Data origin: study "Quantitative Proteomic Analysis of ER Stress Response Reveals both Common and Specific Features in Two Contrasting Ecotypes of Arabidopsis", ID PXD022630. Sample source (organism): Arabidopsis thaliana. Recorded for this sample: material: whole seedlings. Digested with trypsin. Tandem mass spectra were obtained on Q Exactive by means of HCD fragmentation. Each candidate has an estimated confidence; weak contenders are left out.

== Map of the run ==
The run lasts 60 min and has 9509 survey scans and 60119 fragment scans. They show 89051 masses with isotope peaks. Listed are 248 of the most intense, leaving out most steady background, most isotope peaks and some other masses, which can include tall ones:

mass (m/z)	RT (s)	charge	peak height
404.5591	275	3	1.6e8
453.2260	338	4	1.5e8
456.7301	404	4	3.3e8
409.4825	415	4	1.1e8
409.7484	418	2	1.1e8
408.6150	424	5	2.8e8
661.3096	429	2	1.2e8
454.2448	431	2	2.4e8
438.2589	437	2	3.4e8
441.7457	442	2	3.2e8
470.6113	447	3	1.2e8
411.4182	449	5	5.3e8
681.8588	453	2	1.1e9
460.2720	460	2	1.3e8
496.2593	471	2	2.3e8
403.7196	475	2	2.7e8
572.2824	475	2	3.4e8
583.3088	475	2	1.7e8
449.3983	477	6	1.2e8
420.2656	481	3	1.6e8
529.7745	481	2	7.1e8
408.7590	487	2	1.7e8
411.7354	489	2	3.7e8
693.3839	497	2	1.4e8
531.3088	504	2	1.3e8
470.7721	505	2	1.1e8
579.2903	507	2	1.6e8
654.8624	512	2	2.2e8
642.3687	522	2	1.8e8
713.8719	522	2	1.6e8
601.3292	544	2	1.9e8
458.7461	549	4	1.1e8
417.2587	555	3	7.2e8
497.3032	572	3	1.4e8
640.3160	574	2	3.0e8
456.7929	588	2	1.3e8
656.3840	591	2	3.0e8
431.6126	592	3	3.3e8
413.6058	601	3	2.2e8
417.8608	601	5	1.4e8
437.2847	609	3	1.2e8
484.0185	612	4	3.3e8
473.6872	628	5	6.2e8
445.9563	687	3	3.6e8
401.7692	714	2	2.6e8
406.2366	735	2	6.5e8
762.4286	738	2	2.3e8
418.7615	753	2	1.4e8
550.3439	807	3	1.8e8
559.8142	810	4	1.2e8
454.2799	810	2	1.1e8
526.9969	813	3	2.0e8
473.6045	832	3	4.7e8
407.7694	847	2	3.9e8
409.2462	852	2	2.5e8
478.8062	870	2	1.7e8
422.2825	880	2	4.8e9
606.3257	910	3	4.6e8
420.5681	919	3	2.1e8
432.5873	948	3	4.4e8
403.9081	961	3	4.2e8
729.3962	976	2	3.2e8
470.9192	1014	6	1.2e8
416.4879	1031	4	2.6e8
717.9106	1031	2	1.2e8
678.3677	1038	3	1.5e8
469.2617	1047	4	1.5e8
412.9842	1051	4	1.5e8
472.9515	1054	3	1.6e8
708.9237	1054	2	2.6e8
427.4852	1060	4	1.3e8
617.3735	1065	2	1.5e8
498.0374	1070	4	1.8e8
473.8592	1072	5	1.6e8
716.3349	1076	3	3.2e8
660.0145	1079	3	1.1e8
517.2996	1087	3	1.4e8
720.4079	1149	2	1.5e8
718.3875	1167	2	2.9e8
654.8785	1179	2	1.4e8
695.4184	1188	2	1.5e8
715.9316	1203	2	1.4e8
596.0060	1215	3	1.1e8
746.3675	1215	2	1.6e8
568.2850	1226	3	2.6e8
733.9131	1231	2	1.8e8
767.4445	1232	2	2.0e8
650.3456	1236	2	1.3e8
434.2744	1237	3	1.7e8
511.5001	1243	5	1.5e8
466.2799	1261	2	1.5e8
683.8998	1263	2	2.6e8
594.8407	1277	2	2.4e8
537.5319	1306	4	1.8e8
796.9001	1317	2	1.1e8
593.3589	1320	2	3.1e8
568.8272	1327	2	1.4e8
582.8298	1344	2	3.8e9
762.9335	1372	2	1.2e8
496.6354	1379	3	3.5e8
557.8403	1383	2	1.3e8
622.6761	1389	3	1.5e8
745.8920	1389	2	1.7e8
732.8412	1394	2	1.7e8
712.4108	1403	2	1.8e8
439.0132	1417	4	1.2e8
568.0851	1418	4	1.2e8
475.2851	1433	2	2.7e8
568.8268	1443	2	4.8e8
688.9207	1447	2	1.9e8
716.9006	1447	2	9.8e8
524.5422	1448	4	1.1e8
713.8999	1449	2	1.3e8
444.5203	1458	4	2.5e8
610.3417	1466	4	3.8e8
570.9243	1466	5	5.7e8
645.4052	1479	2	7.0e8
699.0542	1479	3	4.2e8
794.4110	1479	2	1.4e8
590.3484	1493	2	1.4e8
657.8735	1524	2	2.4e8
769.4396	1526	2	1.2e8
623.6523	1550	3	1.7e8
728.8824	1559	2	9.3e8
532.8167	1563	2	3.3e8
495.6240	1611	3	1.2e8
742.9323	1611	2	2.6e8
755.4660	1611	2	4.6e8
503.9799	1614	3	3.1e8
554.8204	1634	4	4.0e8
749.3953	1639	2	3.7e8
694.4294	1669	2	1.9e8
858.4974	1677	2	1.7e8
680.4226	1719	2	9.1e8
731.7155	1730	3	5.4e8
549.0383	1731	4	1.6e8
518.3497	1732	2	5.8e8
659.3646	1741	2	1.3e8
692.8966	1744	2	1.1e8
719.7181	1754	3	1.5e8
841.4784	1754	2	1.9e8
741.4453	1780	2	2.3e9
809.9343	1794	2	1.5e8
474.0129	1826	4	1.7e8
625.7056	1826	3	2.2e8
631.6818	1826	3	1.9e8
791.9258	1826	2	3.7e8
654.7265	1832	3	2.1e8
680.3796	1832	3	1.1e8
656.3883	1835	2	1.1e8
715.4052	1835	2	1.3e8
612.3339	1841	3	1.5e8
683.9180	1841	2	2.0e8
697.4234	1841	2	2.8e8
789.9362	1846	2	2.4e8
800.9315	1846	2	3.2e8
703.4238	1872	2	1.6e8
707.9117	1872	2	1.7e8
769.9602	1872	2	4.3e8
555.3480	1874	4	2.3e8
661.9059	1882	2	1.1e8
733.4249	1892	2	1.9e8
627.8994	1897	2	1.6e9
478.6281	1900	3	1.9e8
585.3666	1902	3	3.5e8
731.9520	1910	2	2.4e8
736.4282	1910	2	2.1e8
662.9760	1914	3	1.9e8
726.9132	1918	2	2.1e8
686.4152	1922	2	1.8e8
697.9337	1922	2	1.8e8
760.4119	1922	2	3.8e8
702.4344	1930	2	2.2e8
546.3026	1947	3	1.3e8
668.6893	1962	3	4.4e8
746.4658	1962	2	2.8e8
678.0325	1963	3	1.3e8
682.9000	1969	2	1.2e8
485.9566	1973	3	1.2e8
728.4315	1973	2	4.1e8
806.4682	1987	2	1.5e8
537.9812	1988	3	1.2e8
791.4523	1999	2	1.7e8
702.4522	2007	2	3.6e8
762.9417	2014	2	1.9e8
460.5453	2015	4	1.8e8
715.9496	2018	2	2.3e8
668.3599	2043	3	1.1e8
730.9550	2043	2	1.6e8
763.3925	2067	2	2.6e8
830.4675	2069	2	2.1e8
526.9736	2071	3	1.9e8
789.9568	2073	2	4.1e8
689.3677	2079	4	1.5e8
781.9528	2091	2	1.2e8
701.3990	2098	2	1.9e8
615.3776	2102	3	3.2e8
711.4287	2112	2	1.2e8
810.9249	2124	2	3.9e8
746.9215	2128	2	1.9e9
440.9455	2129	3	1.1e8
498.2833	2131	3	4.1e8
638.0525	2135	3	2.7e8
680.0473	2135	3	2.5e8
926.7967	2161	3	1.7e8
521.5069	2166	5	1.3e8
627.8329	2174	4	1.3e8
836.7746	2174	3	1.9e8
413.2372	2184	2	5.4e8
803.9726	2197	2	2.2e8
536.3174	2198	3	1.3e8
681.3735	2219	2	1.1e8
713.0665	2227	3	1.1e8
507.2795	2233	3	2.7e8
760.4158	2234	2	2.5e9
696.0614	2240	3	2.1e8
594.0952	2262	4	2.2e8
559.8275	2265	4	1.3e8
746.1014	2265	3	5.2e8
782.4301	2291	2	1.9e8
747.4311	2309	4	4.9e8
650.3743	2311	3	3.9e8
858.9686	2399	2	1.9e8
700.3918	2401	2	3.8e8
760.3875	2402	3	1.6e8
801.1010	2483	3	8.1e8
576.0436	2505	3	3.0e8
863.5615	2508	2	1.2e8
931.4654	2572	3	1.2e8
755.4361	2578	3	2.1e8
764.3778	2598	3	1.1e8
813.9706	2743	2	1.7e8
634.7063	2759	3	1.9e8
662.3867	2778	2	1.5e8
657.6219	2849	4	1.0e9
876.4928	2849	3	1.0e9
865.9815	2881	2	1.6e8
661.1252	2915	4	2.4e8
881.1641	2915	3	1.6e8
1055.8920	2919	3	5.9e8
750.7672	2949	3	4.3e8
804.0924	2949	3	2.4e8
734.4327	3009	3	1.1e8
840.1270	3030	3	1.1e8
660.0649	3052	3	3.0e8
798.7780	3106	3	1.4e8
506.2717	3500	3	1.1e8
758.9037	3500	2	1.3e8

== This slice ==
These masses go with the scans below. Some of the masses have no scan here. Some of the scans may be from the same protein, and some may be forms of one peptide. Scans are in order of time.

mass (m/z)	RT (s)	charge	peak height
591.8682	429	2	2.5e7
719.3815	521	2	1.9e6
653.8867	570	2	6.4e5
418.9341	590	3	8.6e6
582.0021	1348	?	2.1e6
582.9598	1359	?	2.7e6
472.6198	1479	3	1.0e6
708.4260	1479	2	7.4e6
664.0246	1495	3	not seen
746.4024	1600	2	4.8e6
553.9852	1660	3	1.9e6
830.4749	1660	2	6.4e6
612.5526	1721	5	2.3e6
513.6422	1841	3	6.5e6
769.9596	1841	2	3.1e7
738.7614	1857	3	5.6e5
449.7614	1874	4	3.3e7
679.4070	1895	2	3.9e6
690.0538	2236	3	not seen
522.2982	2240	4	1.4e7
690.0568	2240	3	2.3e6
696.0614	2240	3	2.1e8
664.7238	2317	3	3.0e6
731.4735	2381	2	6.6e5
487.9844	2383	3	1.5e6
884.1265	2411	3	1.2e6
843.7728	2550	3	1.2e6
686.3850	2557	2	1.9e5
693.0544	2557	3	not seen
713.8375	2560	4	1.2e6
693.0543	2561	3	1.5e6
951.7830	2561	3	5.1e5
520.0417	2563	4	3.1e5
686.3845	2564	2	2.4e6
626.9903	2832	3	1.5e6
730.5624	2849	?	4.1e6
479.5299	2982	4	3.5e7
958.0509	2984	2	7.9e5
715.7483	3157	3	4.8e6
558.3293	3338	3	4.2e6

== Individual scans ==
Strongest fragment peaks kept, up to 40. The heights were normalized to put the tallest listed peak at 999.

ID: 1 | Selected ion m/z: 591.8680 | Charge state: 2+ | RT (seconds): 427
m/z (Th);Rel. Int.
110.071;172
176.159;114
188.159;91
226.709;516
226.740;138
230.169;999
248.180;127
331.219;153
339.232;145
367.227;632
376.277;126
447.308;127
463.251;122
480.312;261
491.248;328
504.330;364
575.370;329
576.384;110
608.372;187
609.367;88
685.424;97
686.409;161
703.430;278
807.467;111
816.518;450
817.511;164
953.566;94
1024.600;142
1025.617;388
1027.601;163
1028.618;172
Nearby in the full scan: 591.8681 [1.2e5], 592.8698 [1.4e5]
First choice: [+229.1629]-HLQAGAK[+229.1629] (confidence 99%)
Source protein: Glyceraldehyde-3-phosphate dehydrogenase GAPA2, chloroplastic (GAPA2, Q9LPW0)
Explained peaks: 110.071 -> imm H, 230.169 -> whole tag, 339.232 -> a1, 367.227 -> b1, 376.277 -> y1, 447.308 -> y2, 480.312 -> b2, 504.330 -> y3, 575.370 -> y4, 608.372 -> b3, 609.367 -> b3 13C, 686.409 -> y5-NH3, 703.430 -> y5, 807.467 -> b6, 816.518 -> y6, 817.511 -> y6 13C

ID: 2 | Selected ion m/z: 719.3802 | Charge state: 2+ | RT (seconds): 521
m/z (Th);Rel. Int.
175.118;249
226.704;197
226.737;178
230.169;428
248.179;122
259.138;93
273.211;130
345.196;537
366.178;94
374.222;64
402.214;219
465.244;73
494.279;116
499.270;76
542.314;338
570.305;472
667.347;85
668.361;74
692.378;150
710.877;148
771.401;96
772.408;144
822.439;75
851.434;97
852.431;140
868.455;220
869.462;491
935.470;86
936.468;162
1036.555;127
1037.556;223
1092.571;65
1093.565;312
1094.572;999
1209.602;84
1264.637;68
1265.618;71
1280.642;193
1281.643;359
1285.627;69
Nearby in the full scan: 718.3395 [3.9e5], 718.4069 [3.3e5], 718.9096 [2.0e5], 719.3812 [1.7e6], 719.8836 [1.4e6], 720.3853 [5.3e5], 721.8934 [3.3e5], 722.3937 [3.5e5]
First choice: [+229.1629]-DGPAPPGNVGATR (confidence 99%)
Source protein: Universal stress protein PHOS34 (PHOS34, Q8L4N1)
Explained peaks: 175.118 -> y1, 230.169 -> whole tag, 259.138 -> y2-NH3, 345.196 -> b1, 366.178 -> internal-PPGN, 374.222 -> a2, 402.214 -> b2, 465.244 -> internal-PPGNV, 499.270 -> b3, 542.314 -> a4, 570.305 -> b4, 667.347 -> b5, 668.361 -> b5 13C, 710.877 -> p-NH3^2, 771.401 -> y8, 851.434 -> y9-NH3, 868.455 -> y9, 935.470 -> b8, 1036.555 -> y11, 1093.565 -> y12

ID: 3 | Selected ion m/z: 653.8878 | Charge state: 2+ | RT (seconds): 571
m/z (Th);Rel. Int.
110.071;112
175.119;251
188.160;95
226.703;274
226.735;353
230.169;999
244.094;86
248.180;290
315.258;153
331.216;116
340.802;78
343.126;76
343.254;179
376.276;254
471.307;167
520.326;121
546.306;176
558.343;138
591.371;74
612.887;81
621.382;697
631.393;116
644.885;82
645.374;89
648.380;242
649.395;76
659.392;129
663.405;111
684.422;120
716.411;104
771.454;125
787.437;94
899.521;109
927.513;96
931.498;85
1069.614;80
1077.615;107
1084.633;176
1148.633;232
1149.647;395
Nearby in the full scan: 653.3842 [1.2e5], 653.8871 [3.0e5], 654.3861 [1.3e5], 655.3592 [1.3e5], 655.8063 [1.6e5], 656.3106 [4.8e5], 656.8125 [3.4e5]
First choice: [+229.1629]-TTNLGAGSK[+229.1629] (confidence 95%)
Source protein: Sucrose synthase 6 (SUS6, Q9FX32)
Explained peaks: 230.169 -> whole tag, 331.216 -> b1, 376.276 -> y1, 520.326 -> y3, 546.306 -> b3, 591.371 -> y4, 631.393 -> a4, 644.885 -> p-H2O^2, 645.374 -> p-NH3^2, 648.380 -> y5, 649.395 -> y5 13C, 659.392 -> b4, 716.411 -> b5, 787.437 -> b6, 931.498 -> b8

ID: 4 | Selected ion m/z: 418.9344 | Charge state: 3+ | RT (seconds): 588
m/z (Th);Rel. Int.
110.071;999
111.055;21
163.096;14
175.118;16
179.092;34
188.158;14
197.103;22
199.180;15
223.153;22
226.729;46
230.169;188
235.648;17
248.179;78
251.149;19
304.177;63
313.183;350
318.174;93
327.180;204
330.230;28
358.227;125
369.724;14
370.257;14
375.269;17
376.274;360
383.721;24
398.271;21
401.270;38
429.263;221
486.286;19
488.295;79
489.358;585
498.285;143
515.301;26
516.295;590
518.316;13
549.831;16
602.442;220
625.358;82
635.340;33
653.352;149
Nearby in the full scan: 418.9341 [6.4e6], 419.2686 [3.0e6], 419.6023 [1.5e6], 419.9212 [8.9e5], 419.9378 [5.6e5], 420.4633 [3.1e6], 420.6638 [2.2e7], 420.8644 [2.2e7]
First choice: [+229.1629]-QASHLLK[+229.1629] (confidence 99%)
Source protein: Glyceraldehyde-3-phosphate dehydrogenase GAPA2, chloroplastic (GAPA2, Q9LPW0) (or a close relative)
Explained peaks: 110.071 -> imm H, 223.153 -> internal-HL-CO, 230.169 -> whole tag, 251.149 -> internal-HL, 318.174 -> b4-H2O^2, 327.180 -> b4^2, 330.230 -> a1, 358.227 -> b1, 370.257 -> y4^2, 376.274 -> y1, 383.721 -> b5^2, 401.270 -> a2, 429.263 -> b2, 488.295 -> a3, 489.358 -> y2, 498.285 -> b3-H2O, 516.295 -> b3, 602.442 -> y3, 625.358 -> a4, 635.340 -> b4-H2O, 653.352 -> b4

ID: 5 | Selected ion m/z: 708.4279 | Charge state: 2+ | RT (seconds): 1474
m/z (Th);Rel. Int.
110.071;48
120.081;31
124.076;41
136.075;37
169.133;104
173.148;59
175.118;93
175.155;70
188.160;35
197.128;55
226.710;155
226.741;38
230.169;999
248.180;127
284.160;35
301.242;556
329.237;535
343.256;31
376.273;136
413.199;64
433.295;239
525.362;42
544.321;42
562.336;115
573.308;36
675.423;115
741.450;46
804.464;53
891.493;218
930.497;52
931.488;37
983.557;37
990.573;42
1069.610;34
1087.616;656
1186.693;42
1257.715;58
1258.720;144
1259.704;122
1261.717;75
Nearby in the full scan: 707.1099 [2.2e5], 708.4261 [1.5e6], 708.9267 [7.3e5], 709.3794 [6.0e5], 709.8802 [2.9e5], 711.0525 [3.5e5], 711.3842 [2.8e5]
First choice: [+229.1629]-VPVSELEGK[+229.1629] (confidence 99%)
Source protein: Probable nucleoredoxin 1 (At1g60420, O80763)
Explained peaks: 169.133 -> internal-PV-CO, 197.128 -> internal-PV, 230.169 -> whole tag, 284.160 -> internal-PVS, 301.242 -> a1, 329.237 -> b1, 376.273 -> y1, 413.199 -> internal-PVSE, 433.295 -> y2, 525.362 -> b3, 544.321 -> y8^2, 562.336 -> y3, 675.423 -> y4, 804.464 -> y5, 891.493 -> y6, 983.557 -> b7, 990.573 -> y7, 1069.610 -> y8-H2O, 1087.616 -> y8

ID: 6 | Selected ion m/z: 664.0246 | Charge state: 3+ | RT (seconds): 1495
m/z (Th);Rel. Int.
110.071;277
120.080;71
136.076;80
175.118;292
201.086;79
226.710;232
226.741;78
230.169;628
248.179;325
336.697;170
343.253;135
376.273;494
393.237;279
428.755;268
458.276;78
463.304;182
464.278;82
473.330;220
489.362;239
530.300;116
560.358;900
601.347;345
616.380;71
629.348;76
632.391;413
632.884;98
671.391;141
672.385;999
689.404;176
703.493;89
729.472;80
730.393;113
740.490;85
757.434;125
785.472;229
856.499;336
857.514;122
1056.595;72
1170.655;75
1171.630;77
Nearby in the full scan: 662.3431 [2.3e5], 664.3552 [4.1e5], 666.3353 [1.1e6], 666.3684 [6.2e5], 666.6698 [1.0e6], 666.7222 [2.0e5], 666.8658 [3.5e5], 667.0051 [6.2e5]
First choice: [+229.1629]-AASAAALAAENMEPSK[+229.1629] (confidence 99%)
Source protein: 3-methyl-2-oxobutanoate hydroxymethyltransferase 1, mitochondrial (KPHMT1, O82357)
Explained peaks: 201.086 -> internal-AE, 230.169 -> whole tag, 336.697 -> y4-NH3^2, 376.273 -> y1, 463.304 -> y2, 530.300 -> b4, 560.358 -> y3, 601.347 -> b5, 671.391 -> y4-H2O, 672.385 -> b6, 689.404 -> y4, 785.472 -> b7, 856.499 -> b8, 857.514 -> b8 13C, 1056.595 -> b10, 1170.655 -> b11

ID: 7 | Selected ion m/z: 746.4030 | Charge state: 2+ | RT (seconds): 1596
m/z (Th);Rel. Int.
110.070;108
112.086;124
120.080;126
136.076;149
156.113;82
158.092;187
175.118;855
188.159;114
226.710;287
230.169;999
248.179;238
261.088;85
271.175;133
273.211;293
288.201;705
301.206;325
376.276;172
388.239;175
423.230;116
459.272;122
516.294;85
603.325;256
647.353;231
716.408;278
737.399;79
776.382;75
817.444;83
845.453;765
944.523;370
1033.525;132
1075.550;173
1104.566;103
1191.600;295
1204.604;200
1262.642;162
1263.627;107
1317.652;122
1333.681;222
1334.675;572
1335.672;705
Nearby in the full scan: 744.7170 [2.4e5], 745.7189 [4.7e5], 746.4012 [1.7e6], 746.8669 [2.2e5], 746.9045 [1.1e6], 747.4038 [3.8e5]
First choice: [+229.1629]-ASAGSLEVMELR (confidence 99%)
Source protein: rRNA methyltransferase 1, mitochondrial (At2g19870, Q8W497)
Explained peaks: 112.086 -> imm R-NH3, 158.092 -> y1-NH3, 175.118 -> y1, 230.169 -> whole tag, 261.088 -> internal-ME, 271.175 -> y2-NH3, 273.211 -> a1, 288.201 -> y2, 301.206 -> b1, 388.239 -> b2, 459.272 -> b3, 516.294 -> b4, 603.325 -> b5, 647.353 -> y5, 716.408 -> b6, 737.399 -> p-H2O^2, 776.382 -> y6, 845.453 -> b7, 944.523 -> b8, 1033.525 -> y9, 1075.550 -> b9, 1104.566 -> y10, 1191.600 -> y11, 1204.604 -> b10

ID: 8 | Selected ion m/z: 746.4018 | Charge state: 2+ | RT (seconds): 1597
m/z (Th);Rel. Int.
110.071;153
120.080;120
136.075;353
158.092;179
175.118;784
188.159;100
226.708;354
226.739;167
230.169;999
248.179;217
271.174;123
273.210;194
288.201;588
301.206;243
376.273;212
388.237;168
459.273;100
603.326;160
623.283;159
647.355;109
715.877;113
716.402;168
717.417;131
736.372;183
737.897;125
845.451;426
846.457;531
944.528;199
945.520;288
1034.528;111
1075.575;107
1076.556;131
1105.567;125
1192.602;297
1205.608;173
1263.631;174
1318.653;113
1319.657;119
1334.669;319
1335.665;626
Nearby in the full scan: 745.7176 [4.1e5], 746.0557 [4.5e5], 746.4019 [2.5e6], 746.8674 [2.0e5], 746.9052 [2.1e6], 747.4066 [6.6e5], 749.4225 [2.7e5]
Same precursor as scan 7 and at about the same time. The peaks in common include scan 7's b3, b5, b6, b7, b8, y1, y2 and y5.
First choice: [+229.1629]-ASAGSLEVMELR (confidence 99%)
Source protein: rRNA methyltransferase 1, mitochondrial (At2g19870, Q8W497)
Explained peaks: 158.092 -> y1-NH3, 175.118 -> y1, 230.169 -> whole tag, 271.174 -> y2-NH3, 273.210 -> a1, 288.201 -> y2, 301.206 -> b1, 388.237 -> b2, 459.273 -> b3, 603.326 -> b5, 647.355 -> y5, 716.402 -> b6, 717.417 -> b6 13C, 737.897 -> p-NH3^2, 845.451 -> b7, 944.528 -> b8

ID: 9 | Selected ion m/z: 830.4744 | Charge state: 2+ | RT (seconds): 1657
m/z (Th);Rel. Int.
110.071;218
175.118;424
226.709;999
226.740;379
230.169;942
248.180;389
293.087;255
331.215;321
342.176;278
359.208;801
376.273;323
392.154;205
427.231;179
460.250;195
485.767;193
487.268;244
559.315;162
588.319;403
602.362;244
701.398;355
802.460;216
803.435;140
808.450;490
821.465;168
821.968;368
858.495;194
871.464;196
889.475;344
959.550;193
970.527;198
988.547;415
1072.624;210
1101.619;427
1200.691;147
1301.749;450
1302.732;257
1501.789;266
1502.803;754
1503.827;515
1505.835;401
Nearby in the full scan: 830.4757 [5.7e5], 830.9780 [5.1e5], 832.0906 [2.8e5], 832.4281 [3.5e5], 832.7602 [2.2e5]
First choice: [+229.1629]-EQTLTSVLVTPSR (confidence 99%)
Source protein: a variant or close relative of Probable nucleoredoxin 1 (At1g60420, O80763)
Explained peaks: 175.118 -> y1, 230.169 -> whole tag, 331.215 -> a1, 342.176 -> y3-NH3, 359.208 -> b1, 460.250 -> y4, 487.268 -> b2, 559.315 -> y5, 588.319 -> b3, 701.398 -> b4, 802.460 -> b5, 821.465 -> p-H2O^2, 821.968 -> p-NH3^2, 858.495 -> y8, 871.464 -> b6-H2O, 889.475 -> b6, 959.550 -> y9, 970.527 -> b7-H2O, 988.547 -> b7, 1072.624 -> y10, 1101.619 -> b8, 1200.691 -> b9, 1301.749 -> b10, 1302.732 -> b10 13C

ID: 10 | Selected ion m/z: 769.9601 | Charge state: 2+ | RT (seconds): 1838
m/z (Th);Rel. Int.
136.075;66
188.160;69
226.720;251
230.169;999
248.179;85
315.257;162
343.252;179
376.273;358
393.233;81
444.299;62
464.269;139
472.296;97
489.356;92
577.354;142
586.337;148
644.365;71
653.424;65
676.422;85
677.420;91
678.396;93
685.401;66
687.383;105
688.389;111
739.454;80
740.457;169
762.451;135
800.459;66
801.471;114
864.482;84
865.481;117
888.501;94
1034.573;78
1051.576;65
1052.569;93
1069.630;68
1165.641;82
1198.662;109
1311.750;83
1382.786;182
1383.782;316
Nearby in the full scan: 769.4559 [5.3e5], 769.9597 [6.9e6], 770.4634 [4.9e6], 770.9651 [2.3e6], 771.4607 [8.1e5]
First choice: [+229.1629]-LENTISYIK[+229.1629] (confidence 99%)
Source protein: V-type proton ATPase subunit D (VHA-D, Q9XGM1)
Explained peaks: 136.075 -> imm Y, 230.169 -> whole tag, 315.257 -> a1, 343.252 -> b1, 376.273 -> y1, 444.299 -> a2, 472.296 -> b2, 489.356 -> y2, 586.337 -> b3, 687.383 -> b4, 739.454 -> y4, 800.459 -> b5

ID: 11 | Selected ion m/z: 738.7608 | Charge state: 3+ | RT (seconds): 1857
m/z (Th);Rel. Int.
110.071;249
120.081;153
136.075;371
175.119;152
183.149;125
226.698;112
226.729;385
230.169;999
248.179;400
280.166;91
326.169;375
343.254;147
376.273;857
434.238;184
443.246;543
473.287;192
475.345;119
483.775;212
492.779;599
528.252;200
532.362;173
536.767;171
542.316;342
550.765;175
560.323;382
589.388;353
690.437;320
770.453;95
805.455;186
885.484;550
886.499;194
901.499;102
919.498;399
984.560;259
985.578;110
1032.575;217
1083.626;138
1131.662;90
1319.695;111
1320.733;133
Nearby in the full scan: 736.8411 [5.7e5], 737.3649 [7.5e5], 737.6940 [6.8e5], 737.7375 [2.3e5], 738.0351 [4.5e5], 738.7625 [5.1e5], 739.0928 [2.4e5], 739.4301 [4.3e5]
First choice: K[+229.1629]DSPLDVVVINDTGGVK[+229.1629] (confidence 90%); else [+229.1629]-KDSPLDVVVINDTGGVK[+229.1629] (confidence 5%)
Source protein: Glyceraldehyde-3-phosphate dehydrogenase GAPA2, chloroplastic (GAPA2, Q9LPW0)
Explained peaks under the best match: 230.169 -> whole tag, 326.169 -> internal-PLD, 376.273 -> y1, 434.238 -> b6-H2O^2, 443.246 -> b6^2, 473.287 -> b2, 475.345 -> y2, 483.775 -> b7-H2O^2, 492.779 -> b7^2, 532.362 -> y3, 542.316 -> b8^2, 560.323 -> b3, 589.388 -> y4, 690.437 -> y5, 770.453 -> b5, 805.455 -> y6, 885.484 -> b6, 886.499 -> b6 13C, 901.499 -> y7-H2O, 919.498 -> y7, 984.560 -> b7, 985.578 -> b7 13C, 1032.575 -> y8, 1083.626 -> b8, 1131.662 -> y9

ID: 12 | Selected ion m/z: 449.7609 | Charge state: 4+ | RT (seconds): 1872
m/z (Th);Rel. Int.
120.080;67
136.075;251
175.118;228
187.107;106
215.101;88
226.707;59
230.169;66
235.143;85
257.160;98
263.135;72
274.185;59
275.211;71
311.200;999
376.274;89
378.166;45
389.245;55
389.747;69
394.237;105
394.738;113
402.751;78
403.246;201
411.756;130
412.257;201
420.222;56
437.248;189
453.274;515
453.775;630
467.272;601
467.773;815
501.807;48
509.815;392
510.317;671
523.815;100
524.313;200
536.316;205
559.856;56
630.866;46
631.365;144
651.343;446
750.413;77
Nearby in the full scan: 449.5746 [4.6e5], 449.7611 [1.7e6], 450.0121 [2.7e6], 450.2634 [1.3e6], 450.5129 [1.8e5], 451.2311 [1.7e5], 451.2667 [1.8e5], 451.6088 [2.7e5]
First choice: unassigned

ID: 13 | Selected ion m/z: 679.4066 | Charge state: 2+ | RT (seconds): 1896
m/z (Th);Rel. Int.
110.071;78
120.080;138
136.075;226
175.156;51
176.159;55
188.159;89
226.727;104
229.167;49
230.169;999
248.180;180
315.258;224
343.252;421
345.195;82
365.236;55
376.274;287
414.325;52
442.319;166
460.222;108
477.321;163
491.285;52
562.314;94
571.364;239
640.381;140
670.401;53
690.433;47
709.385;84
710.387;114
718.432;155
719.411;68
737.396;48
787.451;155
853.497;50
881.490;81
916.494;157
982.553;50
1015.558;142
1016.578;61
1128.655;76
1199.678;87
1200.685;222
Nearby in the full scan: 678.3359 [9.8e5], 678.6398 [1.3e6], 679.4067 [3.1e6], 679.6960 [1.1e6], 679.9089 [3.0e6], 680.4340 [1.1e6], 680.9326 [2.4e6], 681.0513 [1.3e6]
First choice: [+229.1629]-LVEFYTK[+229.1629] (confidence 99%)
Source protein: Probable nucleoredoxin 1 (At1g60420, O80763)
Explained peaks: 120.080 -> imm F, 136.075 -> imm Y, 230.169 -> whole tag, 315.258 -> a1, 343.252 -> b1, 376.274 -> y1, 414.325 -> a2, 442.319 -> b2, 477.321 -> y2, 571.364 -> b3, 640.381 -> y3, 670.401 -> p-H2O^2, 690.433 -> a4, 718.432 -> b4, 787.451 -> y4, 853.497 -> a5, 881.490 -> b5, 916.494 -> y5, 1015.558 -> y6, 1016.578 -> y6 13C

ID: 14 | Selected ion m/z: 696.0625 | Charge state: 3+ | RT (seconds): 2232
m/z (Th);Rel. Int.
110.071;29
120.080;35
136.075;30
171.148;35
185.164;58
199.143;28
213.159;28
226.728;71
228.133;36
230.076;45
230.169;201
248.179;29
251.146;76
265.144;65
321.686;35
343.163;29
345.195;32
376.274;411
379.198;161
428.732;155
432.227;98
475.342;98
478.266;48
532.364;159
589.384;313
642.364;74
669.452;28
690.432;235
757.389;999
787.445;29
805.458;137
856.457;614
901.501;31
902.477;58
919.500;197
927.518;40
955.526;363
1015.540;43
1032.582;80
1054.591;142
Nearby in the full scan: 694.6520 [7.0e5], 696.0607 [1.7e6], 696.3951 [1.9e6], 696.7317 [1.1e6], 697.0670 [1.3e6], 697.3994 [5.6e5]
Against scan 11, this peptide measures about 128.09 Da lighter. The peaks in common include that scan's y1, y2, y3, y4, y5, y6, y7 and y8. Moved by the same mass: that scan's b2 to 345.195 (b1 here), b3 to 432.227 (b2 here), b5 to 642.364 (b4 here), b6 to 757.389 (b5 here), b7 to 856.457 (b6 here).
First choice: [+229.1629]-DSPLDVVVINDTGGVK[+229.1629] (confidence 99%)
Source protein: Glyceraldehyde-3-phosphate dehydrogenase GAPA2, chloroplastic (GAPA2, Q9LPW0)
Explained peaks: 171.148 -> internal-VV-CO, 185.164 -> internal-VI-CO, 199.143 -> internal-VV, 213.159 -> internal-VI, 228.133 -> internal-IN, 230.076 -> internal-ND, 230.169 -> whole tag, 343.163 -> internal-IND, 345.195 -> b1, 376.274 -> y1, 432.227 -> b2, 475.342 -> y2, 532.364 -> y3, 589.384 -> y4, 642.364 -> b4, 690.432 -> y5, 757.389 -> b5, 787.445 -> y6-H2O, 805.458 -> y6, 856.457 -> b6, 902.477 -> y7-NH3, 919.500 -> y7, 927.518 -> a7, 955.526 -> b7, 1032.582 -> y8, 1054.591 -> b8

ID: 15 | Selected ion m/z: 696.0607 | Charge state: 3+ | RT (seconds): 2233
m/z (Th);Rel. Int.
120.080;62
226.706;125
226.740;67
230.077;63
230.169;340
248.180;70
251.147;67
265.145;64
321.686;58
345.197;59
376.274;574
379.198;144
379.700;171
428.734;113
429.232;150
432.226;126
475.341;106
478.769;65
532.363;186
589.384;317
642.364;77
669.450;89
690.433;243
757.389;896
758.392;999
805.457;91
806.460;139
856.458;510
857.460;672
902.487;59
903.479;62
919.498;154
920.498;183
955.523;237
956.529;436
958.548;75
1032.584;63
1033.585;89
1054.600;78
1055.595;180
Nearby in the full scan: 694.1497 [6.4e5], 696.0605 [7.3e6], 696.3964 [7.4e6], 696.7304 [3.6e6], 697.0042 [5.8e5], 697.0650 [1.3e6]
The same precursor as scan 14 and at about the same time. Shared peaks include that scan's y1, y2, y3, y4, y5, y6, y7 and y8.
First choice: [+229.1629]-DSPLDVVVINDTGGVK[+229.1629] (confidence 99%)
Source protein: Glyceraldehyde-3-phosphate dehydrogenase GAPA2, chloroplastic (GAPA2, Q9LPW0)
Explained peaks: 230.077 -> internal-ND, 230.169 -> whole tag, 345.197 -> b1, 376.274 -> y1, 432.226 -> b2, 475.341 -> y2, 532.363 -> y3, 589.384 -> y4, 642.364 -> b4, 690.433 -> y5, 757.389 -> b5, 805.457 -> y6, 856.458 -> b6, 919.498 -> y7, 955.523 -> b7, 1032.584 -> y8, 1054.600 -> b8

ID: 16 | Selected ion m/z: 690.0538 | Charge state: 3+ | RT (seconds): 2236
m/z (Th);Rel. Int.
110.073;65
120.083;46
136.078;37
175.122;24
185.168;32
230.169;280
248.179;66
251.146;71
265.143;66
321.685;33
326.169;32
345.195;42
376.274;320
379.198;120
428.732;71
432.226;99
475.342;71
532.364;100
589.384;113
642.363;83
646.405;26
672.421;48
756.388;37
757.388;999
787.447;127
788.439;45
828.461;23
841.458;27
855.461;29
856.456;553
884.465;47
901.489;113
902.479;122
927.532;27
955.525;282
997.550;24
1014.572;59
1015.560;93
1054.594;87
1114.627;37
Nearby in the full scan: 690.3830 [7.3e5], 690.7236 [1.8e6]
Relative to scan 15, the neutral mass is about 18.02 Da lighter. Recurring here: scan 15's b5, b6, b7, b8, y1, y2, y3 and y4. Shifted by that mass: that scan's y5 to 672.421, y6 to 787.447, y7 to 901.489, y8 to 1014.572.
First choice: [+229.1629]-DSPLDVVVINDT[-18.0106]GGVK[+229.1629] (confidence 85%); else none of these (confidence 15%)
Source protein: Glyceraldehyde-3-phosphate dehydrogenase GAPA2, chloroplastic (GAPA2, Q9LPW0)
Explained peaks: 230.169 -> whole tag, 326.169 -> internal-PLD, 345.195 -> b1, 376.274 -> y1, 432.226 -> b2, 475.342 -> y2, 532.364 -> y3, 589.384 -> y4, 642.363 -> b4, 672.421 -> y5, 757.388 -> b5, 787.447 -> y6, 788.439 -> y6 13C, 828.461 -> a6, 856.456 -> b6, 884.465 -> y7-NH3, 901.489 -> y7, 902.479 -> y7 13C, 927.532 -> a7, 955.525 -> b7, 997.550 -> y8-NH3, 1014.572 -> y8, 1054.594 -> b8

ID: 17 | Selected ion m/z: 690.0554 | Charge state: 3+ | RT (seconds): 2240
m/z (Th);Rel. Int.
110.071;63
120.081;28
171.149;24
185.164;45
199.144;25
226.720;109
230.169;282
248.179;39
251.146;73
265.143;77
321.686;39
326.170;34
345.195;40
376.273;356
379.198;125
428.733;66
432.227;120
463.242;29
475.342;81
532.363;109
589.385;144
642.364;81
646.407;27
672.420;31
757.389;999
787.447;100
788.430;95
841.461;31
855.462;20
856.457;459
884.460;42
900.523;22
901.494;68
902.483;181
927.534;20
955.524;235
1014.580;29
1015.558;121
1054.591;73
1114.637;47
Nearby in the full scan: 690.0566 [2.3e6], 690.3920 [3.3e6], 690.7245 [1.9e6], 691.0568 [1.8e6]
The same precursor as scan 16 and at about the same time. Recurring here: scan 16's y1, y2, y3, y4, y5, y6, y7 and y8.
First choice: [+229.1629]-DSPLDVVVINDT[-18.0106]GGVK[+229.1629] (confidence 80%); else [+229.1629]-DSPLDVVVIND[-18.0106]TGGVK[+229.1629] (confidence 10%)
Source protein: Glyceraldehyde-3-phosphate dehydrogenase GAPA2, chloroplastic (GAPA2, Q9LPW0)
Explained peaks under the best match: 171.149 -> internal-VV-CO, 199.144 -> internal-VV, 230.169 -> whole tag, 326.170 -> internal-PLD, 345.195 -> b1, 376.273 -> y1, 432.227 -> b2, 475.342 -> y2, 532.363 -> y3, 589.385 -> y4, 642.364 -> b4, 672.420 -> y5, 757.389 -> b5, 787.447 -> y6, 856.457 -> b6, 884.460 -> y7-NH3, 901.494 -> y7, 927.534 -> a7, 955.524 -> b7, 1014.580 -> y8, 1054.591 -> b8

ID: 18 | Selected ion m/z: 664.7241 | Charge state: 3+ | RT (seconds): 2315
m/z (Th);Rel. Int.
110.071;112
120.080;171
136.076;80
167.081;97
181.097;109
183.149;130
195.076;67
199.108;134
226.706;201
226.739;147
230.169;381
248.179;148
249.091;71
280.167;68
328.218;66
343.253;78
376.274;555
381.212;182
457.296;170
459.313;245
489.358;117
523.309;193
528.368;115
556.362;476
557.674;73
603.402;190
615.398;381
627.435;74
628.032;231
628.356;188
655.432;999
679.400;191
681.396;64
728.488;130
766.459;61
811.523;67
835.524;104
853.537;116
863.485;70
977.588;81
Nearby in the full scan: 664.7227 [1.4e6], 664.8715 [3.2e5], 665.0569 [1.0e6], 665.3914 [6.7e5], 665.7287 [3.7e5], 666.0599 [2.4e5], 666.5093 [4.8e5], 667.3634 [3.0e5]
First choice: [+229.1629]-LNVVPTVTM[+15.9949]LGVM[+15.9949]K[+229.1629] (confidence 99%)
Source protein: V-type proton ATPase subunit D (VHA-D, Q9XGM1)
Explained peaks: 181.097 -> internal-PT-H2O, 199.108 -> internal-PT, 230.169 -> whole tag, 249.091 -> internal-TM[+15.9949], 343.253 -> b1, 376.274 -> y1, 457.296 -> b2, 459.313 -> y2-CH4SO, 523.309 -> y2, 528.368 -> a3, 556.362 -> b3, 615.398 -> y4-CH4SO, 627.435 -> a4, 655.432 -> b4, 679.400 -> y4, 728.488 -> y5-CH4SO, 835.524 -> b6-H2O, 853.537 -> b6

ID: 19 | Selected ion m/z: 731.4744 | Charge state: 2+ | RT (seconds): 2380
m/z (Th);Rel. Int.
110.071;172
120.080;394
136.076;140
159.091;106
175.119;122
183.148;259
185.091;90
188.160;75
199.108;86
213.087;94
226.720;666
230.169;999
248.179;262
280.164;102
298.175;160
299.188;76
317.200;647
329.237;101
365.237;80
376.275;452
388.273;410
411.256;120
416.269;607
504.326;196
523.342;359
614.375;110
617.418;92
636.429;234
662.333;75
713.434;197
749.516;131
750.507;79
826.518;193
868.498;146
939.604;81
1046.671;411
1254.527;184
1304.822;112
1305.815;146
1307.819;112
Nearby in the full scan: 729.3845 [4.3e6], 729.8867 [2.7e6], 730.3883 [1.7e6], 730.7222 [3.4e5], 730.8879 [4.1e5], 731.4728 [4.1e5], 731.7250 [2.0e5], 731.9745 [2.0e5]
First choice: [+229.1629]-SVPTVIIFK[+229.1629] (confidence 99%)
Source protein: Thioredoxin M4, chloroplastic (At3g15360, Q9SEU6)
Explained peaks: 120.080 -> imm F, 199.108 -> internal-PT, 230.169 -> whole tag, 280.164 -> internal-VPT-H2O, 298.175 -> internal-VPT, 317.200 -> b1, 376.275 -> y1, 388.273 -> a2, 411.256 -> internal-PTVI, 416.269 -> b2, 523.342 -> y2, 614.375 -> b4, 636.429 -> y3, 713.434 -> b5, 749.516 -> y4, 750.507 -> y4 13C, 826.518 -> b6, 939.604 -> b7, 1046.671 -> y7

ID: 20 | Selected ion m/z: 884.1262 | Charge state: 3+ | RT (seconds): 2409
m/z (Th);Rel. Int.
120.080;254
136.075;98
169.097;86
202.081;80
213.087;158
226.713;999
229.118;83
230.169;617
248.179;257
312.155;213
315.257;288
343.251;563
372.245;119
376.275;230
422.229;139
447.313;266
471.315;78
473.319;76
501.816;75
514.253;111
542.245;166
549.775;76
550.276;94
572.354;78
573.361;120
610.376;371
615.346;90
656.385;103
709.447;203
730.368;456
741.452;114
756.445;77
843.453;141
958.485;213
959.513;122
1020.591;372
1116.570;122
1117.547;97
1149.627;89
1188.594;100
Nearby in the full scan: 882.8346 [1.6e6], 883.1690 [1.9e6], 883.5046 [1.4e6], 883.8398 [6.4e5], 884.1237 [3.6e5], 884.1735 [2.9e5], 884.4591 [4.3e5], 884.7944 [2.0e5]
First choice: [+229.1629]-AAGWDLDSAANSIEPDVVYAK[+229.1629] (confidence 99%)
Source protein: Myosin-4 protein (DUF641) (At2g45260, O22146)
Explained peaks: 136.075 -> imm Y, 230.169 -> whole tag, 312.155 -> internal-PDV, 372.245 -> b2, 376.275 -> y1, 447.313 -> y2, 610.376 -> y3, 615.346 -> b4, 709.447 -> y4, 730.368 -> b5, 843.453 -> b6, 958.485 -> b7, 1020.591 -> y7, 1149.627 -> y8

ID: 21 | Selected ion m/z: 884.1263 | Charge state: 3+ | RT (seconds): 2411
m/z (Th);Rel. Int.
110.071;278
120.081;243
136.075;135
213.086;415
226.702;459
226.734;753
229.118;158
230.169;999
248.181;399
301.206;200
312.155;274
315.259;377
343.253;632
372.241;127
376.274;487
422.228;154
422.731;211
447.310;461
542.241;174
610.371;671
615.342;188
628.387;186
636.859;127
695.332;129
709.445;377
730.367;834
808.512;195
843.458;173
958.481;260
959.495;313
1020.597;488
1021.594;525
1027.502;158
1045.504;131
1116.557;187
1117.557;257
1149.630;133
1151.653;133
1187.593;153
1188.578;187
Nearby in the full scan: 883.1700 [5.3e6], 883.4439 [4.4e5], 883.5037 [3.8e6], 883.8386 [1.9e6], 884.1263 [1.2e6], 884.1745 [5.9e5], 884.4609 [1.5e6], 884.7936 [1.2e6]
The same precursor as scan 20 and at about the same time. The peaks in common include scan 20's b6, b7, y1, y2, y3, y4, y7 and y8.
First choice: [+229.1629]-AAGWDLDSAANSIEPDVVYAK[+229.1629] (confidence 99%)
Source protein: Myosin-4 protein (DUF641) (At2g45260, O22146)
Explained peaks: 136.075 -> imm Y, 213.086 -> internal-PD, 229.118 -> internal-DL, 230.169 -> whole tag, 301.206 -> b1, 312.155 -> internal-PDV, 372.241 -> b2, 376.274 -> y1, 447.310 -> y2, 610.371 -> y3, 615.342 -> b4, 709.445 -> y4, 730.367 -> b5, 808.512 -> y5, 843.458 -> b6, 958.481 -> b7, 959.495 -> b7 13C, 1020.597 -> y7, 1021.594 -> y7 13C, 1027.502 -> b8-H2O, 1045.504 -> b8, 1116.557 -> b9, 1117.557 -> b9 13C, 1149.630 -> y8, 1187.593 -> b10, 1188.578 -> b10 13C

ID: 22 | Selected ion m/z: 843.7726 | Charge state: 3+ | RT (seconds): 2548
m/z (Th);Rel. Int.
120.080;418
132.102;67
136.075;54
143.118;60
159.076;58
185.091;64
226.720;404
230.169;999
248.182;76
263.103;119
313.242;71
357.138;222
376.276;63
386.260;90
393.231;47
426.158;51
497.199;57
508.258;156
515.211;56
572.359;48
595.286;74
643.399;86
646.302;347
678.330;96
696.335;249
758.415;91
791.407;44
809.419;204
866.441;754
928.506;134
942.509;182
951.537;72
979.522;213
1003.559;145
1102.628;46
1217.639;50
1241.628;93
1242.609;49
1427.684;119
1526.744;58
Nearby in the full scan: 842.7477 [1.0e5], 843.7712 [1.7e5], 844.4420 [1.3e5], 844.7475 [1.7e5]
First choice: [+229.1629]-YDSTLGIFDADVK[+229.1629]PSGDSAL (confidence 99%)
Source protein: Glyceraldehyde-3-phosphate dehydrogenase GAPA2, chloroplastic (GAPA2, Q9LPW0)
Explained peaks: 120.080 -> imm F, 132.102 -> y1, 136.075 -> imm Y, 159.076 -> internal-SA, 185.091 -> internal-PS, 230.169 -> whole tag, 263.103 -> internal-FD, 357.138 -> internal-PSGD, 393.231 -> b1, 508.258 -> b2, 515.211 -> internal-PSGDSA, 572.359 -> internal-DVK[+229.1629], 595.286 -> b3, 643.399 -> internal-ADVK[+229.1629], 646.302 -> y7, 678.330 -> b4-H2O, 696.335 -> b4, 791.407 -> b5-H2O, 809.419 -> b5, 866.441 -> b6, 942.509 -> b13^2, 951.537 -> a7, 979.522 -> b7, 1003.559 -> y8, 1102.628 -> y9, 1217.639 -> y10, 1241.628 -> b9, 1427.684 -> b11, 1526.744 -> b12

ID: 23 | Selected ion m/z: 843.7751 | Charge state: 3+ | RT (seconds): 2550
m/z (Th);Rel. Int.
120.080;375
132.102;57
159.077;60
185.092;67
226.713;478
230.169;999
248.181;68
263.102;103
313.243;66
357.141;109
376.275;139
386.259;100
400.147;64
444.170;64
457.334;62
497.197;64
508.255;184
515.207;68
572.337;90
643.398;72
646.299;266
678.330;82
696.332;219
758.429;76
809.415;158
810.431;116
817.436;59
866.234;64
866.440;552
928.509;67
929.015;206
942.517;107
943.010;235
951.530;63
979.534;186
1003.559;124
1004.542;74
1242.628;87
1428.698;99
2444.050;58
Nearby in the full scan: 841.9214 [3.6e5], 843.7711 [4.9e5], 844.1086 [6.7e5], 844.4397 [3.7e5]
The same precursor as scan 22 and at about the same time. The peaks in common include scan 22's b4, b5, b6, b7, b13^2, y1, y7 and y8.
First choice: [+229.1629]-YDSTLGIFDADVK[+229.1629]PSGDSAL (confidence 90%)
Source protein: Glyceraldehyde-3-phosphate dehydrogenase GAPA2, chloroplastic (GAPA2, Q9LPW0)
Explained peaks: 120.080 -> imm F, 132.102 -> y1, 230.169 -> whole tag, 357.141 -> internal-PSGD, 444.170 -> internal-PSGDS, 508.255 -> b2, 515.207 -> internal-PSGDSA, 643.398 -> internal-ADVK[+229.1629], 646.299 -> y7, 678.330 -> b4-H2O, 696.332 -> b4, 809.415 -> b5, 810.431 -> b5 13C, 866.440 -> b6, 942.517 -> b13^2, 943.010 -> b13^2 13C, 951.530 -> a7, 979.534 -> b7, 1003.559 -> y8

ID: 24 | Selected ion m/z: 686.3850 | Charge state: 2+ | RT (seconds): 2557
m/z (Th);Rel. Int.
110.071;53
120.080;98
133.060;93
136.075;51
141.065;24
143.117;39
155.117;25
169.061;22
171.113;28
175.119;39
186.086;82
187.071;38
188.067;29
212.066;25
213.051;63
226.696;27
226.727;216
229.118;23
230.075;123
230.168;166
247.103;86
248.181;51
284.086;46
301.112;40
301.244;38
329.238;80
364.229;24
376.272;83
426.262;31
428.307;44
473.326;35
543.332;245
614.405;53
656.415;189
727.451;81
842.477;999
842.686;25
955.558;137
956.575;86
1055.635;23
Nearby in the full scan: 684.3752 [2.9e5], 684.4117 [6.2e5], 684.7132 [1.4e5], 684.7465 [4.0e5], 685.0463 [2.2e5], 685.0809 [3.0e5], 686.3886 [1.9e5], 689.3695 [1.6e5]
First choice: [+229.1629]-VVDLADIVANN (confidence 99%)
Source protein: Glyceraldehyde-3-phosphate dehydrogenase GAPA2, chloroplastic (GAPA2, Q9LPW0) (or a close relative)
Explained peaks: 133.060 -> y1, 143.117 -> internal-VA-CO, 171.113 -> internal-VA, 186.086 -> internal-AN, 187.071 -> internal-AD, 229.118 -> internal-DL, 230.075 -> y2-NH3, 230.168 -> whole tag, 247.103 -> y2, 301.112 -> y3-NH3, 301.244 -> a1, 329.238 -> b1, 428.307 -> b2, 543.332 -> b3, 656.415 -> b4, 727.451 -> b5, 842.477 -> b6, 955.558 -> b7, 956.575 -> b7 13C

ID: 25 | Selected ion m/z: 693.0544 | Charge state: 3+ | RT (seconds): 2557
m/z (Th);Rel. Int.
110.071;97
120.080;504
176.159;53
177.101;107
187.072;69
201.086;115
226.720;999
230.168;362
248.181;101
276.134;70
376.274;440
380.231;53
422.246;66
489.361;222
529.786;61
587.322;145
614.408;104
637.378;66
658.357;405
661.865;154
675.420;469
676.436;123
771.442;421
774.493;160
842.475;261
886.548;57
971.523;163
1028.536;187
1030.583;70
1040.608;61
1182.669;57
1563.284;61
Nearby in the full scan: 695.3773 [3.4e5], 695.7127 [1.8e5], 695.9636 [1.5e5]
First choice: [+229.1629]-EIDALAEGFQVGELK[+229.1629] (confidence 99%)
Source protein: Uncharacterized protein F17O14.25 (F17O14.25, Q9C9Y2)
Explained peaks: 120.080 -> imm F, 187.072 -> internal-DA, 201.086 -> internal-AE, 230.168 -> whole tag, 276.134 -> internal-FQ, 376.274 -> y1, 489.361 -> y2, 587.322 -> b3, 658.357 -> b4, 675.420 -> y4, 771.442 -> b5, 774.493 -> y5, 842.475 -> b6, 971.523 -> b7, 1028.536 -> b8

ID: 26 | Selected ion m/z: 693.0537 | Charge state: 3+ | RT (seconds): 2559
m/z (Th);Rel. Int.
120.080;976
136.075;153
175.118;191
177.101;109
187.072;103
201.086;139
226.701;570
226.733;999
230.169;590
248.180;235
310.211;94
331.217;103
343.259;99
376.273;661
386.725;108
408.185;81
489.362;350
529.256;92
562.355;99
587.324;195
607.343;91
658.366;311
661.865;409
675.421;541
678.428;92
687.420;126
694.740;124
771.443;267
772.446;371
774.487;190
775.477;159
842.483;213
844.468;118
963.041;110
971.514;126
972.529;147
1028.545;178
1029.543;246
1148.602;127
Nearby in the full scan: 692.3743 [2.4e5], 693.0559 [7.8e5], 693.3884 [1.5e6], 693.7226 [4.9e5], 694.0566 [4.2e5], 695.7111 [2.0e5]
The same precursor as scan 25 and at about the same time. Shared peaks include scan 25's b5, b6, b7, b8, y1, y2, y4 and y5.
First choice: [+229.1629]-EIDALAEGFQVGELK[+229.1629] (confidence 99%)
Source protein: Uncharacterized protein F17O14.25 (F17O14.25, Q9C9Y2)
Explained peaks: 120.080 -> imm F, 187.072 -> internal-DA, 201.086 -> internal-AE, 230.169 -> whole tag, 331.217 -> a1, 376.273 -> y1, 489.362 -> y2, 587.324 -> b3, 658.366 -> b4, 675.421 -> y4, 771.443 -> b5, 774.487 -> y5, 775.477 -> y5 13C, 842.483 -> b6, 971.514 -> b7, 972.529 -> b7 13C, 1028.545 -> b8

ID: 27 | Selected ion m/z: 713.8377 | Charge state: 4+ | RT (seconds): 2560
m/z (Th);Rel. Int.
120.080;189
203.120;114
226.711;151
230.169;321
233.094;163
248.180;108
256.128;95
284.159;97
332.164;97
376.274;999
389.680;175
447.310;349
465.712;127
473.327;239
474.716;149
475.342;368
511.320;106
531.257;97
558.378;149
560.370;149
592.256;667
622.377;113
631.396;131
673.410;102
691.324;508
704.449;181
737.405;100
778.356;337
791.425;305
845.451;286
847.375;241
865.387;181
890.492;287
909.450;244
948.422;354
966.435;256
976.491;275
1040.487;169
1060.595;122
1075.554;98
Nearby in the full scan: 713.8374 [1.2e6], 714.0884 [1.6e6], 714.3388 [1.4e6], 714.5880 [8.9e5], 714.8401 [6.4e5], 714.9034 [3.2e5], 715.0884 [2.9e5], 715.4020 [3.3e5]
First choice: [+229.1629]-C[+57.0215]SDVSSTIDSSLTMVMGDDM[+15.9949]VK[+229.1629] (confidence 99%)
Source protein: Glyceraldehyde-3-phosphate dehydrogenase GAPA2, chloroplastic (GAPA2, Q9LPW0)
Explained peaks: 230.169 -> whole tag, 233.094 -> internal-TM, 332.164 -> internal-TMV, 376.274 -> y1, 475.342 -> y2, 558.378 -> y3-CH4SO, 592.256 -> b3, 622.377 -> y3, 673.410 -> y4-CH4SO, 691.324 -> b4, 737.405 -> y4, 778.356 -> b5, 845.451 -> y6-CH4SO, 847.375 -> b6-H2O, 865.387 -> b6, 909.450 -> y6, 948.422 -> b7-H2O, 966.435 -> b7, 976.491 -> y7-CH4SO, 1040.487 -> y7, 1075.554 -> y8-CH4SO

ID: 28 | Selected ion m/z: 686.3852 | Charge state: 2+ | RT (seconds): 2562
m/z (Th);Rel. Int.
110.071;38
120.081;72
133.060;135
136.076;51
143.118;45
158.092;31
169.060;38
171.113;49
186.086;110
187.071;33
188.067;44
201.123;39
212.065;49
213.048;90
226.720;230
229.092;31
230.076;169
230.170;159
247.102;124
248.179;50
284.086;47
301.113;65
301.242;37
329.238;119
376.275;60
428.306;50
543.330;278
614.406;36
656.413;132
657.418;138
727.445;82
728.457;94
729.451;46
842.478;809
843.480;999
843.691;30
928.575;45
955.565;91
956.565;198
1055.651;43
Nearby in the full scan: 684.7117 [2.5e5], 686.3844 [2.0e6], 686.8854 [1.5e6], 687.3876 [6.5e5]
Same precursor as scan 24 and at about the same time. The peaks in common include that scan's b2, b3, b4, b5, b6, b7, y1 and y2.
First choice: [+229.1629]-VVDLADIVANN (confidence 99%)
Source protein: Glyceraldehyde-3-phosphate dehydrogenase GAPA2, chloroplastic (GAPA2, Q9LPW0) (or a close relative)
Explained peaks: 133.060 -> y1, 143.118 -> internal-VA-CO, 158.092 -> internal-AN-CO, 171.113 -> internal-VA, 186.086 -> internal-AN, 187.071 -> internal-AD, 229.092 -> y2-H2O, 230.076 -> y2-NH3, 230.170 -> whole tag, 247.102 -> y2, 301.113 -> y3-NH3, 301.242 -> a1, 329.238 -> b1, 428.306 -> b2, 543.330 -> b3, 656.413 -> b4, 727.445 -> b5, 842.478 -> b6, 955.565 -> b7

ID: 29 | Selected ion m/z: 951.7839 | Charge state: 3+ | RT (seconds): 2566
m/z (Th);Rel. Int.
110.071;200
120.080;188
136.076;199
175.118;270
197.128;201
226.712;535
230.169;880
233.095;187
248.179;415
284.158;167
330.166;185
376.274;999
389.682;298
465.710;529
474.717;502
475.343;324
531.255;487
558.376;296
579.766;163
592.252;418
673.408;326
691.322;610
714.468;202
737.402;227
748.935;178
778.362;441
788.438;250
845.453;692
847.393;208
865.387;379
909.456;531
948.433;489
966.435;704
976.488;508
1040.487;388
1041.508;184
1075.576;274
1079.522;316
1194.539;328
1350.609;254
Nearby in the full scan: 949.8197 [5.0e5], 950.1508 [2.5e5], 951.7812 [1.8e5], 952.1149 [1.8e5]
First choice: [+229.1629]-C[+57.0215]SDVSSTIDSSLTMVMGDDM[+15.9949]VK[+229.1629] selected as M+1 (confidence 99%)
Source protein: Glyceraldehyde-3-phosphate dehydrogenase GAPA2, chloroplastic (GAPA2, Q9LPW0)
Explained peaks: 230.169 -> whole tag, 233.095 -> internal-TM, 330.166 -> internal-TID, 376.274 -> y1, 475.343 -> y2, 558.376 -> y3-CH4SO, 592.252 -> b3, 673.408 -> y4-CH4SO, 691.322 -> b4, 737.402 -> y4, 778.362 -> b5, 788.438 -> y5-CH4SO, 845.453 -> y6-CH4SO, 847.393 -> b6-H2O, 865.387 -> b6, 909.456 -> y6, 948.433 -> b7-H2O, 966.435 -> b7, 976.488 -> y7-CH4SO, 1040.487 -> y7, 1041.508 -> y7 13C, 1079.522 -> b8, 1194.539 -> b9, 1350.609 -> b11-H2O

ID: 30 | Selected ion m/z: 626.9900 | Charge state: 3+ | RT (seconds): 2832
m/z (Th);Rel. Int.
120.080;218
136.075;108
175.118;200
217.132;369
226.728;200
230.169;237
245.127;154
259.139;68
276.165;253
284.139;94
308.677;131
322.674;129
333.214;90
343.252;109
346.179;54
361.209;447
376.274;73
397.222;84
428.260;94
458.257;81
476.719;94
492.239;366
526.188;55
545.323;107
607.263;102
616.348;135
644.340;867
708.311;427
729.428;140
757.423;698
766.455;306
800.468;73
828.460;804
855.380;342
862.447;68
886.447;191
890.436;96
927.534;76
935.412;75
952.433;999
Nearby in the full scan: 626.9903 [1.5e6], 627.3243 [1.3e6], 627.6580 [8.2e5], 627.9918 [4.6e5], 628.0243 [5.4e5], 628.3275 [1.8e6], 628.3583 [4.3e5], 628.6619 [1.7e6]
First choice: [+229.1629]-MPWLAVPFTDSETR (confidence 99%)
Source protein: Probable nucleoredoxin 1 (At1g60420, O80763)
Explained peaks: 120.080 -> imm F, 175.118 -> y1, 217.132 -> internal-PF-CO, 230.169 -> whole tag, 245.127 -> internal-PF, 259.139 -> y2-NH3, 276.165 -> y2, 284.139 -> internal-PW, 333.214 -> a1, 346.179 -> internal-PFT, 361.209 -> b1, 397.222 -> internal-PWL, 458.257 -> b2, 476.719 -> y8^2, 492.239 -> y4, 607.263 -> y5, 616.348 -> a3, 644.340 -> b3, 708.311 -> y6, 729.428 -> a4, 757.423 -> b4, 800.468 -> a5, 828.460 -> b5, 855.380 -> y7, 927.534 -> b6, 935.412 -> y8-NH3, 952.433 -> y8

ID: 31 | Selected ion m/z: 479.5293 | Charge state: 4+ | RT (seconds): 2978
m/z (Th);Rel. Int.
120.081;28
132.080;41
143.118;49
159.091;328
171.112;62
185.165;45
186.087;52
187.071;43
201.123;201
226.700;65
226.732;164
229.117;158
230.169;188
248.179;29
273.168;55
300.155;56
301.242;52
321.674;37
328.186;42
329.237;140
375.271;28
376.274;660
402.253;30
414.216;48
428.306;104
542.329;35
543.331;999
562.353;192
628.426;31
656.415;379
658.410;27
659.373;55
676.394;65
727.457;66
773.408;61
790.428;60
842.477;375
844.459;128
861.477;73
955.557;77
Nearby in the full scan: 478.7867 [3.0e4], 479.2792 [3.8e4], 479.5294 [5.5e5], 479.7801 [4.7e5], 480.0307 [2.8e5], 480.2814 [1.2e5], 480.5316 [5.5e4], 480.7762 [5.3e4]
Against scan 28, this peptide measures about 543.33 Da heavier. Recurring here: scan 28's b1, b2, b3, b4, b5, b6 and b7. Moved by the same mass: scan 28's y1 to 676.394 (y3 here).
First choice: [+229.1629]-VVDLADIVANNWK[+229.1629] (confidence 99%)
Source protein: Glyceraldehyde-3-phosphate dehydrogenase GAPA2, chloroplastic (GAPA2, Q9LPW0) (or a close relative)
Explained peaks: 143.118 -> internal-VA-CO, 159.091 -> imm W, 171.112 -> internal-VA, 186.087 -> internal-AN, 187.071 -> internal-AD, 201.123 -> internal-DL-CO, 229.117 -> internal-DL, 230.169 -> whole tag, 273.168 -> y2-NH3^2, 300.155 -> internal-DLA, 301.242 -> a1, 328.186 -> internal-VDL, 329.237 -> b1, 376.274 -> y1, 428.306 -> b2, 543.331 -> b3, 562.353 -> y2, 628.426 -> a4, 656.415 -> b4, 659.373 -> y3-NH3, 676.394 -> y3, 727.457 -> b5, 773.408 -> y4-NH3, 842.477 -> b6, 861.477 -> y5, 955.557 -> b7

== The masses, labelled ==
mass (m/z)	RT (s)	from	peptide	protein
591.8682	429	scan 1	[+229.1629]-HLQAGAK[+229.1629]	GAPA2
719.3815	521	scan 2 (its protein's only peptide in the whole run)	[+229.1629]-DGPAPPGNVGATR	PHOS34 (rests on one peptide)
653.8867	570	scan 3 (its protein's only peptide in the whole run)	[+229.1629]-TTNLGAGSK[+229.1629]	SUS6 (rests on one peptide)
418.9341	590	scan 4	[+229.1629]-QASHLLK[+229.1629]	GAPA2 (or a close relative)
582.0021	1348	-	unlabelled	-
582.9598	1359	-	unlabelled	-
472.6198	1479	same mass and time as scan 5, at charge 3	[+229.1629]-VPVSELEGK[+229.1629]	At1g60420
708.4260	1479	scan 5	[+229.1629]-VPVSELEGK[+229.1629]	At1g60420
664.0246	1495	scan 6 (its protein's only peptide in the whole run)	[+229.1629]-AASAAALAAENMEPSK[+229.1629]	KPHMT1 (rests on one peptide)
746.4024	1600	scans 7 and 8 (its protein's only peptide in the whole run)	[+229.1629]-ASAGSLEVMELR	rRNA methyltransferase 1, mitochondrial (Q8W497) (rests on one peptide)
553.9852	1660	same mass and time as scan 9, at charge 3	[+229.1629]-EQTLTSVLVTPSR	a variant or close relative of At1g60420
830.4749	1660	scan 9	[+229.1629]-EQTLTSVLVTPSR	a variant or close relative of At1g60420
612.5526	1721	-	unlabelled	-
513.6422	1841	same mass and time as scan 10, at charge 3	[+229.1629]-LENTISYIK[+229.1629]	VHA-D
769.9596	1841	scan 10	[+229.1629]-LENTISYIK[+229.1629]	VHA-D
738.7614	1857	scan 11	K[+229.1629]DSPLDVVVINDTGGVK[+229.1629] (site uncertain)	GAPA2
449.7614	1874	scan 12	unlabelled	-
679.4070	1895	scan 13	[+229.1629]-LVEFYTK[+229.1629]	At1g60420
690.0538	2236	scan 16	[+229.1629]-DSPLDVVVINDT[-18.0106]GGVK[+229.1629]	GAPA2
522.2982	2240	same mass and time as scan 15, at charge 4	[+229.1629]-DSPLDVVVINDTGGVK[+229.1629]	GAPA2
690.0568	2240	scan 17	[+229.1629]-DSPLDVVVINDT[-18.0106]GGVK[+229.1629] (site uncertain)	GAPA2
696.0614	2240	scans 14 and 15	[+229.1629]-DSPLDVVVINDTGGVK[+229.1629]	GAPA2
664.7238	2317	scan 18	[+229.1629]-LNVVPTVTM[+15.9949]LGVM[+15.9949]K[+229.1629]	VHA-D
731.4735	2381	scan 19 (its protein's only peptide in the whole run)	[+229.1629]-SVPTVIIFK[+229.1629]	At3g15360 (rests on one peptide)
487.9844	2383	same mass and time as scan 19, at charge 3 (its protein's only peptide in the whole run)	[+229.1629]-SVPTVIIFK[+229.1629]	At3g15360 (rests on one peptide)
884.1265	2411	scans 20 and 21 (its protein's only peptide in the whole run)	[+229.1629]-AAGWDLDSAANSIEPDVVYAK[+229.1629]	Myosin-4 protein (DUF641) (O22146) (rests on one peptide)
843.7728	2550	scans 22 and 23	[+229.1629]-YDSTLGIFDADVK[+229.1629]PSGDSAL	GAPA2
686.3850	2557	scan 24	[+229.1629]-VVDLADIVANN	GAPA2 (or a close relative)
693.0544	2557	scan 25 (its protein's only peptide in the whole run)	[+229.1629]-EIDALAEGFQVGELK[+229.1629]	F17O14.25 (rests on one peptide)
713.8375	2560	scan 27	[+229.1629]-C[+57.0215]SDVSSTIDSSLTMVMGDDM[+15.9949]VK[+229.1629]	GAPA2
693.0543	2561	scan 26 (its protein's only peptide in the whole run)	[+229.1629]-EIDALAEGFQVGELK[+229.1629]	F17O14.25 (rests on one peptide)
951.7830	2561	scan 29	[+229.1629]-C[+57.0215]SDVSSTIDSSLTMVMGDDM[+15.9949]VK[+229.1629] selected as M+1	GAPA2
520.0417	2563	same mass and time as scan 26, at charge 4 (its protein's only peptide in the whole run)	[+229.1629]-EIDALAEGFQVGELK[+229.1629]	F17O14.25 (rests on one peptide)
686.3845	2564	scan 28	[+229.1629]-VVDLADIVANN	GAPA2 (or a close relative)
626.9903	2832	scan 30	[+229.1629]-MPWLAVPFTDSETR	At1g60420
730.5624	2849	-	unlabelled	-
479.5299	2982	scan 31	[+229.1629]-VVDLADIVANNWK[+229.1629]	GAPA2 (or a close relative)
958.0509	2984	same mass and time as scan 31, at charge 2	[+229.1629]-VVDLADIVANNWK[+229.1629]	GAPA2 (or a close relative)
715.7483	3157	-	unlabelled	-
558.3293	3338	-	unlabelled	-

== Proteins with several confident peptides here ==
- Scans 1, 4, 11, 14, 15, 16, 17, 22, 23, 24, 27, 28, 29 and 31: 8 peptides of Glyceraldehyde-3-phosphate dehydrogenase GAPA2, chloroplastic (GAPA2, Q9LPW0). These scans cover residues 87-130, 174-180, 351-372 and 387-399 of its 399 residues. 3 of the peptides could also come from a close relative.
- Scans 5, 9, 13 and 30: 4 peptides of Probable nucleoredoxin 1 (At1g60420, O80763) or of its close relatives.
- Scans 10 and 18: 2 peptides of V-type proton ATPase subunit D (VHA-D, Q9XGM1). These scans cover residues 8-21 and 182-190 of its 261 residues.